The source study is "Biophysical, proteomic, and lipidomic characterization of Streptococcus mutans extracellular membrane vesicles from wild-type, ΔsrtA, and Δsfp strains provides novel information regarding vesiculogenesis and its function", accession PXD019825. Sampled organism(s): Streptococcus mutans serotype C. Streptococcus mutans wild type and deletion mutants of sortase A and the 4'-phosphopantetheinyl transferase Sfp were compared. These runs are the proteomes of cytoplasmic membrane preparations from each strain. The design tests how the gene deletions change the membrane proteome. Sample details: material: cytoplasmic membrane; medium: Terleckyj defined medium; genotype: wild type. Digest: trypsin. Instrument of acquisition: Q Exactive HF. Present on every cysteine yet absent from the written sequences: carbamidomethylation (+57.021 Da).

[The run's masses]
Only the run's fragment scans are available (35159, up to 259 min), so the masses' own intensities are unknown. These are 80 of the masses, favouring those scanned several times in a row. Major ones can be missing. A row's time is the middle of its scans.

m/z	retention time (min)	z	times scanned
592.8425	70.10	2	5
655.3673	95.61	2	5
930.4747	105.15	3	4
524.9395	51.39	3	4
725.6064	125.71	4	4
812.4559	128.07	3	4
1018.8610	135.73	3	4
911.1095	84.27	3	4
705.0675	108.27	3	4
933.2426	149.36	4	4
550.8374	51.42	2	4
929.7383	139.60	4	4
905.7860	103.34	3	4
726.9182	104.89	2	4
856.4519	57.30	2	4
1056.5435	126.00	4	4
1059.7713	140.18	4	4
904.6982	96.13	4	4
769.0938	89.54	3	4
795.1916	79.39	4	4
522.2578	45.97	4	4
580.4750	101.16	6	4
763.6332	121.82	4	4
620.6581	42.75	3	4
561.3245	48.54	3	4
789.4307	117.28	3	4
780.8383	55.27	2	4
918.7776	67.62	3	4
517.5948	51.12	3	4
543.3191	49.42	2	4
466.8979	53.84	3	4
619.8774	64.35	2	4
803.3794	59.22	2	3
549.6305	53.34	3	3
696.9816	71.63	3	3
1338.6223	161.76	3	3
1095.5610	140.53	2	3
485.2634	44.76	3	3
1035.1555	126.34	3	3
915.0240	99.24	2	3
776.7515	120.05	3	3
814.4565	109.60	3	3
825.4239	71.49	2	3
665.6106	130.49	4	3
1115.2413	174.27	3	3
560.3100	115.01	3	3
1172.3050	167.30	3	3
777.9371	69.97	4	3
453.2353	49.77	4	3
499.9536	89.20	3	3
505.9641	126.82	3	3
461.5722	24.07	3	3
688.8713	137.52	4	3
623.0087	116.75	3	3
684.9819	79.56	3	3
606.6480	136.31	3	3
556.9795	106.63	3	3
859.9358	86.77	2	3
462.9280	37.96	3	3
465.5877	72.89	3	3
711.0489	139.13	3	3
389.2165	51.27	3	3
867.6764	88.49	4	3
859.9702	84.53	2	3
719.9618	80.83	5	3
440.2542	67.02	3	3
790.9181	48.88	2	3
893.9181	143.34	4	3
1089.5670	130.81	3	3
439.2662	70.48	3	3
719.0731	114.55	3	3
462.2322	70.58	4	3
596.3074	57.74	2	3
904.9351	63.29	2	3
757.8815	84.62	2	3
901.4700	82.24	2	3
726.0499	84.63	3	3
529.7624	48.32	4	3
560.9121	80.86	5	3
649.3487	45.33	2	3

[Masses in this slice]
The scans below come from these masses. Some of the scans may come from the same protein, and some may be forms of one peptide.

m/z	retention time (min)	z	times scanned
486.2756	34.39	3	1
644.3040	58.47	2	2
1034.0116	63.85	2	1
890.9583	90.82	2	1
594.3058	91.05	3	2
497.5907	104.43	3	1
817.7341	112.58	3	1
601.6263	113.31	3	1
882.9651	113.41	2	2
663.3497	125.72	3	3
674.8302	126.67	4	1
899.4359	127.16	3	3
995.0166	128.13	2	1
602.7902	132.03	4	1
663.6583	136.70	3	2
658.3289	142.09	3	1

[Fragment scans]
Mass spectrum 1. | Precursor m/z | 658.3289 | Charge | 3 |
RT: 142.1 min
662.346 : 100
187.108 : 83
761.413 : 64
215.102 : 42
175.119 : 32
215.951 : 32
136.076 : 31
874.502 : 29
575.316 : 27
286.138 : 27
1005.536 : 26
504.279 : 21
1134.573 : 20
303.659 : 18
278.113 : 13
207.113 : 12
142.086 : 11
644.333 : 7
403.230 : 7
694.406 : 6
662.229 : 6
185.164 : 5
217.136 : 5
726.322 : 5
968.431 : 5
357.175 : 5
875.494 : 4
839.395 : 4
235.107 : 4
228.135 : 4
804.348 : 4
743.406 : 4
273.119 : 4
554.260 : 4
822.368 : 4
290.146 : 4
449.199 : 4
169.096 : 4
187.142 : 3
Assigned peaks:
136.08  imm Y
175.12  y1
187.11  a2
207.11  int AY-CO
215.10  b2
228.14  int NL
235.11  int AY
273.12  y2-NH3
278.11  int YN
286.14  b3
290.15  y2
357.18  int NLE
403.23  y3
449.20  b4
504.28  y4
554.26  int YYNL
575.32  y5
644.33  y6-H2O
662.35  y6
726.32  b6
743.41  y7-H2O
761.41  y7
822.37  b7-NH3
839.40  b7
874.50  y8
968.43  b8
1005.54  y9
1134.57  y10
Proposed peptide: DVAYYNLEMLVSATLDR, probability 99%

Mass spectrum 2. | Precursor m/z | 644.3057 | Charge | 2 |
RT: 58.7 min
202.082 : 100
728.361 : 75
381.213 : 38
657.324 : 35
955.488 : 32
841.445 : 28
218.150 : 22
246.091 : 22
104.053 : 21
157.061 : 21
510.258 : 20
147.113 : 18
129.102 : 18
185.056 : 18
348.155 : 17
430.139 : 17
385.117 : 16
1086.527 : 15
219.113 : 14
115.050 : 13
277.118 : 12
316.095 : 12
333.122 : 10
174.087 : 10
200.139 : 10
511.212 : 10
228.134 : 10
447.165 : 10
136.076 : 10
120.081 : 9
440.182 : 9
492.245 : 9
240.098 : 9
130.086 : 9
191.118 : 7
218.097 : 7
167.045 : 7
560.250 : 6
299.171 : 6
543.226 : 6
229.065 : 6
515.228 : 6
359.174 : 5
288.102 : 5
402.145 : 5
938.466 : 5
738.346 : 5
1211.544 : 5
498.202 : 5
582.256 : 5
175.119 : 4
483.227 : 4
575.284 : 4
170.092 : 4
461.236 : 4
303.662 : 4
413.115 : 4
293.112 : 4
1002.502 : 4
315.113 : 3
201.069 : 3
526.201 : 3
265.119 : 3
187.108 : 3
Assigned peaks:
104.05  imm M
120.08  imm F
129.10  y1-H2O
130.09  y1-NH3
136.08  imm Y
147.11  y1
174.09  a2
185.06  b2-NH3
191.12  int AF-CO
200.14  y2-H2O
202.08  b2
218.10  int NM-CO
218.15  y2
219.11  int AF
228.13  int NI
246.09  int NM
265.12  int EY-CO
277.12  int FE
293.11  int EY
299.17  int NIA
315.11  b3-H2O
316.10  b3-NH3
333.12  b3
348.16  int AFE
359.17  int MNI
381.21  y3
430.14  b4-NH3
440.18  int FEY
447.17  b4
461.24  int IAFE
492.25  y4-H2O
510.26  y4
543.23  b5-NH3
560.25  b5
657.32  y5
728.36  y6
841.45  y7
938.47  y8-NH3
955.49  y8
1086.53  y9
Proposed peptide: SNMNIAFEYAK, probability 99%

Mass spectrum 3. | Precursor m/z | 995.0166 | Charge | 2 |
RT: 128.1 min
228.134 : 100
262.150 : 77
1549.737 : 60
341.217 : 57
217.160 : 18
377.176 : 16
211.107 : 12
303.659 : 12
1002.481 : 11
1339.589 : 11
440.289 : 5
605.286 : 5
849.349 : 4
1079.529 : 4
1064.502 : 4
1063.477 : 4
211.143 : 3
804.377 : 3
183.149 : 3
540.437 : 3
Assigned peaks:
183.15  int PL-CO
211.11  b2-NH3
211.14  int PL
228.13  b2
262.15  y2
341.22  b3
377.18  y3
440.29  b4
605.29  y5
849.35  y7
1063.48  y9
1339.59  y11
1549.74  y13
Proposed peptide: VQIVPLFETIEDLDN[Deamidated]SR, probability 99%

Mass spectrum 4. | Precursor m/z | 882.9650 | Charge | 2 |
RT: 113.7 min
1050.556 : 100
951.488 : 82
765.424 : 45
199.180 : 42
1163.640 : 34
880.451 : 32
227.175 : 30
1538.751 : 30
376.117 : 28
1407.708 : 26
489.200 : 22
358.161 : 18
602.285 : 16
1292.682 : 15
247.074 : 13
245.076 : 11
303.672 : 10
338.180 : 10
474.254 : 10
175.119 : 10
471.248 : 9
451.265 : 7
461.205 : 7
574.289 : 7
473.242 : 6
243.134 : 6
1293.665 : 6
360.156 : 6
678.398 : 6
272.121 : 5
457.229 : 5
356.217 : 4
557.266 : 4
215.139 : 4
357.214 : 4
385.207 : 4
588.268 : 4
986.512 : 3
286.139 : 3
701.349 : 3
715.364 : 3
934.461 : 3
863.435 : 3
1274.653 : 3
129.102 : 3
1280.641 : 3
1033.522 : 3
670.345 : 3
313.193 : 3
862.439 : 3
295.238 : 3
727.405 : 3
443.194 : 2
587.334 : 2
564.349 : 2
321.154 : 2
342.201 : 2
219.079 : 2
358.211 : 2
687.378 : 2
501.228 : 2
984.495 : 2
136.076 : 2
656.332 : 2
Assigned peaks:
136.08  imm Y
175.12  y1
199.18  a2
215.14  int EI-CO
219.08  int MD-CO
227.18  b2
243.13  int EI
245.08  int DE
247.07  int MD
286.14  int VAD
321.15  y2-NH3
338.18  y2
342.20  int EIV
358.16  int DEI
358.21  b3
360.16  int IMD
376.12  int MDE
451.27  y3
457.23  int DEIV
473.24  b4
489.20  int IMDE
564.35  y4
574.29  a5
602.29  b5
678.40  y5
687.38  a6
715.36  b6
765.42  y6
862.44  y7-H2O
863.44  y7-H2O 13C
880.45  y7
934.46  y8-NH3
951.49  y8
1033.52  y9-NH3
1050.56  y9
1163.64  y10
1292.68  y11
1407.71  y12
1538.75  y13
Proposed peptide: LIMDEIVADSNLIYR, probability 99%

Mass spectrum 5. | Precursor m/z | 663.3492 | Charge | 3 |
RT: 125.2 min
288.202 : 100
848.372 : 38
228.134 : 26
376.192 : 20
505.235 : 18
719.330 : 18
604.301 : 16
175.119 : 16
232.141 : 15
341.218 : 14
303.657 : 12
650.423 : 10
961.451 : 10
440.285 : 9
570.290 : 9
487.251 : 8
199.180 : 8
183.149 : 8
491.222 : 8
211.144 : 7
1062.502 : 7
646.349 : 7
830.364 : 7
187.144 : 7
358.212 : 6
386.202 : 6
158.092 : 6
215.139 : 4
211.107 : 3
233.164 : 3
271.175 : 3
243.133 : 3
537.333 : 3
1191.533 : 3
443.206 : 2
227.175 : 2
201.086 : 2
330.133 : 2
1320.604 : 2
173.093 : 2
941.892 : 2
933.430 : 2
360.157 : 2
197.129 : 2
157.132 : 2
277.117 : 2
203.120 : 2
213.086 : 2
Compared with scan 3, the neutral mass is about 0.99 Da lighter. The peaks in common include that scan's b2, b3 and b4. Shifted by that mass: scan 3's y3 to 376.19, y5 to 604.30, y7 to 848.37, y9 to 1062.50.
Assigned peaks:
158.09  y1-NH3
175.12  y1
183.15  int PL-CO
187.14  int TI-CO
197.13  int VP
211.11  b2-NH3
211.14  int PL
215.14  int TI
228.13  b2
243.13  int IE
277.12  int FE
341.22  b3
358.21  int PLF
376.19  y3
440.29  b4
487.25  int PLFE
491.22  y4
537.33  b5
604.30  y5
650.42  b6
719.33  y6
830.36  y7-H2O
848.37  y7
961.45  y8
1062.50  y9
1191.53  y10
1320.60  y11-H2O
Proposed peptide: VQIVPLFETIEDLDNSR, probability 99%

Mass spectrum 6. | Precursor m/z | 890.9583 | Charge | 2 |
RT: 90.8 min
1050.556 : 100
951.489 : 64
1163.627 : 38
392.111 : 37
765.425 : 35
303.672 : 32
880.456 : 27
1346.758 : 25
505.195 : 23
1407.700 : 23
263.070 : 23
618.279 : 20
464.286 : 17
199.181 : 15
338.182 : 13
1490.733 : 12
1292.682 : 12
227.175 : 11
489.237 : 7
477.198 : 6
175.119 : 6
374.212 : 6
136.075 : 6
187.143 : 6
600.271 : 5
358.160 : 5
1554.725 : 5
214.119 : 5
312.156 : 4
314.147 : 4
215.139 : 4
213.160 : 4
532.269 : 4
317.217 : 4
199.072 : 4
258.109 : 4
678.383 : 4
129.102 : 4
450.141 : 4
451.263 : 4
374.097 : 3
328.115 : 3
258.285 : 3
Against scan 4, this peptide measures about 15.99 Da heavier. The peaks in common include that scan's y3, y6, y7, y8, y9, y10, y11 and y12. Moved by the same mass: scan 4's b4 to 489.24, b5 to 618.28, y13 to 1554.73.
Assigned peaks:
136.08  imm Y
175.12  y1
199.18  a2
213.16  int IV
227.18  b2
263.07  int M[Oxidation]D
338.18  y2
358.16  int DEI
374.21  b3
392.11  int M[Oxidation]DE
451.26  y3
489.24  b4
505.20  int IM[Oxidation]DE
600.27  b5-H2O
618.28  b5
765.43  y6
880.46  y7
951.49  y8
1050.56  y9
1163.63  y10
1292.68  y11
1407.70  y12
1554.73  y13
Proposed peptide: LIM[Oxidation]DEIVADSNLIYR, probability 99%

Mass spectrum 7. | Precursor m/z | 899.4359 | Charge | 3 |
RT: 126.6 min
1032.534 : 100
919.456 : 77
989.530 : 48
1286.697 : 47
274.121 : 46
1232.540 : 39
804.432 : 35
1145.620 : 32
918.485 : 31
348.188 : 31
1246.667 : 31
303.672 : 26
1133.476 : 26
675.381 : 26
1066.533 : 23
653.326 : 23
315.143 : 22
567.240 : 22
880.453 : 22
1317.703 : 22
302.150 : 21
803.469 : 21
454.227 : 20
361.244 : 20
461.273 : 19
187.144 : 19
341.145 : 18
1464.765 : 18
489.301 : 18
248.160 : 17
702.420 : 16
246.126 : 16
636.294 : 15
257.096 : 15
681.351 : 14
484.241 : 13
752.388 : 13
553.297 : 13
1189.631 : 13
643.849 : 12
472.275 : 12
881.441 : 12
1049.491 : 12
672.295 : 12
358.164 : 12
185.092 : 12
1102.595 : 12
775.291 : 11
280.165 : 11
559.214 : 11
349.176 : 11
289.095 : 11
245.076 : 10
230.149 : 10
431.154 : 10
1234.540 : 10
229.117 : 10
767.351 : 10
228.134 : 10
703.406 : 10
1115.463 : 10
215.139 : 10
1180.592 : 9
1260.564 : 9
Assigned peaks:
187.14  int TI-CO
215.14  int TI
229.12  int EV
230.15  y2-H2O
245.08  int DE
246.13  a2
248.16  y2
274.12  b2
289.10  int CQ
315.14  int WQ
361.24  y3
431.15  int DEW
472.28  y4-NH3
489.30  y4
559.21  int DEWQ
567.24  b9^2
675.38  y5
767.35  b13-H2O^2
775.29  b6
919.46  y7
1032.53  y8
1115.46  b9-H2O
1133.48  b9
1145.62  y9
1232.54  b10
1246.67  y10
1317.70  y11
1464.77  y12
Proposed peptide: LCQDEETKEVFATILDEWQLTK, probability 90%

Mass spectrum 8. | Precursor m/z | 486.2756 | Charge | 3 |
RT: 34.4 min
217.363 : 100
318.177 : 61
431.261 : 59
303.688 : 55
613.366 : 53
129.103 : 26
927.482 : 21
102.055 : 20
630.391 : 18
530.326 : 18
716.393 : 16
Assigned peaks:
102.06  imm E
129.10  y1-H2O
318.18  y3
431.26  y4
530.33  y5
613.37  b5
716.39  y7
927.48  b8
Proposed peptide: IRLTEQGEVIGNK, probability 90%

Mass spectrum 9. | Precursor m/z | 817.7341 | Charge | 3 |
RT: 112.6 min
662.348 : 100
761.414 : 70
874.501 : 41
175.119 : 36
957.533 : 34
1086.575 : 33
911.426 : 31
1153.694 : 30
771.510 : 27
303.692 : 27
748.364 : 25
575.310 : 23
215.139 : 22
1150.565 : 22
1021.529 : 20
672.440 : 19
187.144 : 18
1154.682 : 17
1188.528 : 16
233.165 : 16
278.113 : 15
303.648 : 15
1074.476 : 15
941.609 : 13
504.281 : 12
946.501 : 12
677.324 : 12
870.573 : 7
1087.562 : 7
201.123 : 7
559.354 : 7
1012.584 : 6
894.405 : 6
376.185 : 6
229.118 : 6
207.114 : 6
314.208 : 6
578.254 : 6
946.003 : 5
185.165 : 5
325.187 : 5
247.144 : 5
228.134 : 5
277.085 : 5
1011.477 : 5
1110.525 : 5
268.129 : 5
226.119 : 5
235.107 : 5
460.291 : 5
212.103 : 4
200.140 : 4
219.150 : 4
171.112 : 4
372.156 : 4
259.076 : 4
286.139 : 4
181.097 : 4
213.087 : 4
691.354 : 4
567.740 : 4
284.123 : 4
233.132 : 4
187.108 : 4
Relative to scan 1, this peptide measures about 478.22 Da heavier. The peaks in common include that scan's y1, y4, y5, y6, y7 and y8.
Assigned peaks:
171.11  int VA
175.12  y1
187.11  int VS
187.14  int TL-CO
200.14  int NL-CO
201.12  int LD-CO
207.11  int AY-CO
215.14  int TL
228.13  int NL
229.12  int LD
235.11  int AY
259.08  int EM[Oxidation]-H2O
277.09  int EM[Oxidation]
278.11  int YN
286.14  int DVA
504.28  y4
575.31  y5
578.25  b5
662.35  y6
677.32  b6
748.36  b7
761.41  y7
874.50  y8
894.41  b8-NH3
911.43  b8
957.53  y9-CH4SO
1021.53  y9
1074.48  b9
1086.58  y10-CH4SO
1150.57  y10
1188.53  b10
Proposed peptide: YGNKDVAYYNLEM[Oxidation]LVSATLDR, probability 99%
Likely interfering peptide: FLDIKAPNLPTSPDAVVIVATIR, 3+, precursor 817.47. Ions: b3 376.19, y5 559.35, y6 672.44, y7 771.51, y8 870.57, y9 941.61, b9 1012.58, y11 1153.69

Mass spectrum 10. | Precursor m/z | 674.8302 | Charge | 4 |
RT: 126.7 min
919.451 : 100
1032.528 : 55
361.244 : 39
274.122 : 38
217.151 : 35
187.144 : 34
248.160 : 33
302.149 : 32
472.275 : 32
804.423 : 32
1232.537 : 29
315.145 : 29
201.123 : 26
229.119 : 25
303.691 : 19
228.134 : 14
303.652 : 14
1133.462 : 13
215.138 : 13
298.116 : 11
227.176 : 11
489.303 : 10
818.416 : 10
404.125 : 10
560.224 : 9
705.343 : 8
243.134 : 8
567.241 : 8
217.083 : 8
Same neutral mass as scan 7, at another charge and at about the same time. The peaks in common include scan 7's b2, b9^2, b10, y2, y3, y4, y7 and y8.
Assigned peaks:
187.14  int TI-CO
201.12  int EV-CO
215.14  int TI
227.18  int IL
229.12  int EV
248.16  y2
274.12  b2
315.15  int WQ
361.24  y3
404.13  int CQD
472.28  y4-NH3
489.30  y4
567.24  b9^2
804.42  y6
919.45  y7
1032.53  y8
1232.54  b10
Proposed peptide: LCQDEETKEVFATILDEWQLTK, probability 90%

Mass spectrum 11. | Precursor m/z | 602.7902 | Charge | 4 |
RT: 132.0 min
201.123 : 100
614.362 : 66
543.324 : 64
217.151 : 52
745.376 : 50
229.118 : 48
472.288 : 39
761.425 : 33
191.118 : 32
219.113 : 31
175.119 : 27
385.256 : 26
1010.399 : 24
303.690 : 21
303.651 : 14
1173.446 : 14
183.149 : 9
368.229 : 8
Assigned peaks:
175.12  y1
191.12  int FA-CO
201.12  a2
219.11  int FA
229.12  b2
368.23  y3-NH3
385.26  y3
472.29  y4
543.32  y5
614.36  y6
761.43  y7
Proposed peptide: DLVFGNEHFYDYFFAASPIR, probability 90%

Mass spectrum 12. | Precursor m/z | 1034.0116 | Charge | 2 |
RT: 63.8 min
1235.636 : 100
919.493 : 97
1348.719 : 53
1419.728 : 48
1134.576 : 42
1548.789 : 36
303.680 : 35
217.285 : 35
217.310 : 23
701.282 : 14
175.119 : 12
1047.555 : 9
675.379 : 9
Assigned peaks:
175.12  y1
675.38  y6
701.28  b8-H2O
919.49  y8
1047.56  y9
1134.58  y10
1235.64  y11
1348.72  y12
1548.79  y14
Proposed peptide: GGGPSYEAITSQPFGSIKDR, probability 90%

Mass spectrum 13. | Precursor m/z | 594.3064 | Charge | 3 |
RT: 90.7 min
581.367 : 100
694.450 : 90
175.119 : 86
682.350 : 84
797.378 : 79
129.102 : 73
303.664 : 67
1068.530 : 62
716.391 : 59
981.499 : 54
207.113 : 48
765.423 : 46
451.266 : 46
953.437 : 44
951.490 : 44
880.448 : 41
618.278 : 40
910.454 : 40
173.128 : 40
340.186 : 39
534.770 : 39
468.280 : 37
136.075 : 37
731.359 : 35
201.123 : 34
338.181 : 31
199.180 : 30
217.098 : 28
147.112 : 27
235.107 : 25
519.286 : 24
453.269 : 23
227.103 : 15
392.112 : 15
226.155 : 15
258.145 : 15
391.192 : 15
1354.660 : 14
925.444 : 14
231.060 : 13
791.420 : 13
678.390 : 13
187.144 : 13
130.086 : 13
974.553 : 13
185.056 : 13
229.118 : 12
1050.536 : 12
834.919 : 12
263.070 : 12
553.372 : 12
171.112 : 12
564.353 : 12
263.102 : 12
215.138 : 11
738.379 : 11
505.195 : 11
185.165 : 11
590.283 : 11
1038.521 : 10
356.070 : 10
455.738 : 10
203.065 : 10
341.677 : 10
Same neutral mass as scan 6, at another charge and at about the same time. Recurring here: that scan's b5, y1, y2, y3, y6, y7 and y8.
Assigned peaks:
136.08  imm Y
175.12  y1
199.18  a2
338.18  y2
392.11  int M[Oxidation]DE
451.27  y3
505.20  int IM[Oxidation]DE
564.35  y4
590.28  a5
618.28  b5
678.39  y5
731.36  b6
765.42  y6
880.45  y7
951.49  y8
Proposed peptide: LIM[Oxidation]DEIVADSNLIYR, probability 90%
Likely interfering peptide: KPEILIFDDSFSALDYKTDR, 4+, precursor 594.06. Ions: b2 226.16, y3 391.19, b4 468.28, y4 519.29, b5 581.37, y5 682.35, b6 694.45, y6 797.38, y7 910.45, y8 981.50, y9 1068.53

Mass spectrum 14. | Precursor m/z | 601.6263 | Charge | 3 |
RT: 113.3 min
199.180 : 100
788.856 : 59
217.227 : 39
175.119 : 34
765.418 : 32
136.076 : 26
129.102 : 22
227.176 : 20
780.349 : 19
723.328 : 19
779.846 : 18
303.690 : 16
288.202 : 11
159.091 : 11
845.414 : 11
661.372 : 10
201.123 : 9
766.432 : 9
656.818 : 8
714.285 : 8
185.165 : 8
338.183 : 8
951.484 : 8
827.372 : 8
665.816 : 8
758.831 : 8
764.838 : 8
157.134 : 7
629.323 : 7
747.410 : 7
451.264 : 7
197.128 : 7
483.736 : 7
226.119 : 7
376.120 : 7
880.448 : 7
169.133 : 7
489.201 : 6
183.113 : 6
Compared with scan 4, the neutral mass is about 37.94 Da heavier. Recurring here: scan 4's b2, y1, y2, y3, y6, y7 and y8.
Assigned peaks:
136.08  imm Y
175.12  y1
199.18  a2
227.18  b2
338.18  y2
451.26  y3
656.82  y11-H2O^2
661.37  y5-NH3
665.82  y11^2
723.33  y12^2
747.41  y6-H2O
765.42  y6
779.85  y13-H2O^2
780.35  y13-NH3^2
788.86  y13^2
880.45  y7
951.48  y8
Proposed peptide: LIMDEIVADSNLIYR, carrying a calcium ion in place of two protons (+37.947 Da) at an undetermined site, probability 90%

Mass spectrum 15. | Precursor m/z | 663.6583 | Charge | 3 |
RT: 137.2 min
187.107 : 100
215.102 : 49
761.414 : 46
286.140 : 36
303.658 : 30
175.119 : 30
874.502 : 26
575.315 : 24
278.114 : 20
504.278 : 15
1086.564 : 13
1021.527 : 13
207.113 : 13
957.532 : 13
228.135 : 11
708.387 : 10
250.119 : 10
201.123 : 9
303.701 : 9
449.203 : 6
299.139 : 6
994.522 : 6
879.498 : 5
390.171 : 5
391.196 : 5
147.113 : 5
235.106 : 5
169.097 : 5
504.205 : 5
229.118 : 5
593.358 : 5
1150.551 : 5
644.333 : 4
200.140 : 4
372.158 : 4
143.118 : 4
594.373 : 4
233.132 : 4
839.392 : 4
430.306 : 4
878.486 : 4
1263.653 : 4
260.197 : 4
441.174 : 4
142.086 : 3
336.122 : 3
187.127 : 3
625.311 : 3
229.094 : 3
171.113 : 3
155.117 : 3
Relative to scan 1, the neutral mass is about 15.99 Da heavier. The peaks in common include that scan's b3, b4, b7, y1, y4, y5, y7 and y8. Moved by the same mass: scan 1's y9 to 1021.53.
Assigned peaks:
143.12  int VA-CO
171.11  int VA
175.12  y1
187.11  a2
200.14  int NL-CO
201.12  int LD-CO
207.11  int AY-CO
215.10  b2
228.14  int NL
229.12  int LD
235.11  int AY
250.12  int YN-CO
278.11  int YN
286.14  b3
372.16  int LEM[Oxidation]-H2O
390.17  int LEM[Oxidation]
391.20  int YNL
441.17  int YYN
449.20  b4
504.28  y4
575.32  y5
644.33  y6-H2O
761.41  y7
839.39  b7
874.50  y8
957.53  y9-CH4SO
1021.53  y9
1263.65  y11
Proposed peptide: DVAYYNLEM[Oxidation]LVSATLDR, probability 99%

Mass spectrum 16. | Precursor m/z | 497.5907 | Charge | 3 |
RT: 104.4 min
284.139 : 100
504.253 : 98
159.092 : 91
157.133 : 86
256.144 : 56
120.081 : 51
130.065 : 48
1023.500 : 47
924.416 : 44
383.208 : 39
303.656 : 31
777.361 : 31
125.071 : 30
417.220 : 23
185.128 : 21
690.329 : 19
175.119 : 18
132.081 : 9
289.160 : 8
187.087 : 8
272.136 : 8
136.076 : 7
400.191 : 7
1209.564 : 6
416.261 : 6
Assigned peaks:
120.08  imm F
157.13  a2
159.09  imm W
175.12  y1
185.13  b2
256.14  int PW-CO
272.14  y2-NH3
284.14  int PW
289.16  y2
383.21  int PWV
400.19  y3-NH3
417.22  y3
504.25  y4
690.33  y5
777.36  y6
924.42  y7
1023.50  y8
1209.56  y9
Proposed peptide: AIPWVFSWSQNR, probability 99%

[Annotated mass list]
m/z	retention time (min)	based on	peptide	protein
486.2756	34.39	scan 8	IRLTEQGEVIGNK	ppc
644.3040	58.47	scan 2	SNMNIAFEYAK	ppc
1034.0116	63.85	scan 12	GGGPSYEAITSQPFGSIKDR	ppc
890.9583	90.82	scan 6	LIM[Oxidation]DEIVADSNLIYR	ppc
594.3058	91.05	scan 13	LIM[Oxidation]DEIVADSNLIYR	ppc
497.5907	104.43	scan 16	AIPWVFSWSQNR	ppc
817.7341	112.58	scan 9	YGNKDVAYYNLEM[Oxidation]LVSATLDR	ppc
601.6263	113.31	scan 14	LIMDEIVADSNLIYR and a calcium ion in place of two protons (+37.947 Da), position not fixed by the fragments	ppc
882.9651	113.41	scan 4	LIMDEIVADSNLIYR	ppc
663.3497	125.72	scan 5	VQIVPLFETIEDLDNSR	ppc
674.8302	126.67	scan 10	LCQDEETKEVFATILDEWQLTK	ppc
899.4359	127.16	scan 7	LCQDEETKEVFATILDEWQLTK	ppc
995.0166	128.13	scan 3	VQIVPLFETIEDLDN[Deamidated]SR	ppc
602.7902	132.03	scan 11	DLVFGNEHFYDYFFAASPIR	ppc
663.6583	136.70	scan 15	DVAYYNLEM[Oxidation]LVSATLDR	ppc
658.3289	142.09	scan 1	DVAYYNLEMLVSATLDR	ppc

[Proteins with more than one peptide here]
- Scans 1, 2, 3, 4, 5, 6, 7, 8, 9, 10, 11, 12, 13, 14, 15 and 16: 10 peptides of Phosphoenolpyruvate carboxylase (ppc, Q8DV10). These scans cover residues 520-536, 612-665, 682-716, 741-752 and 803-835 of its 907 residues.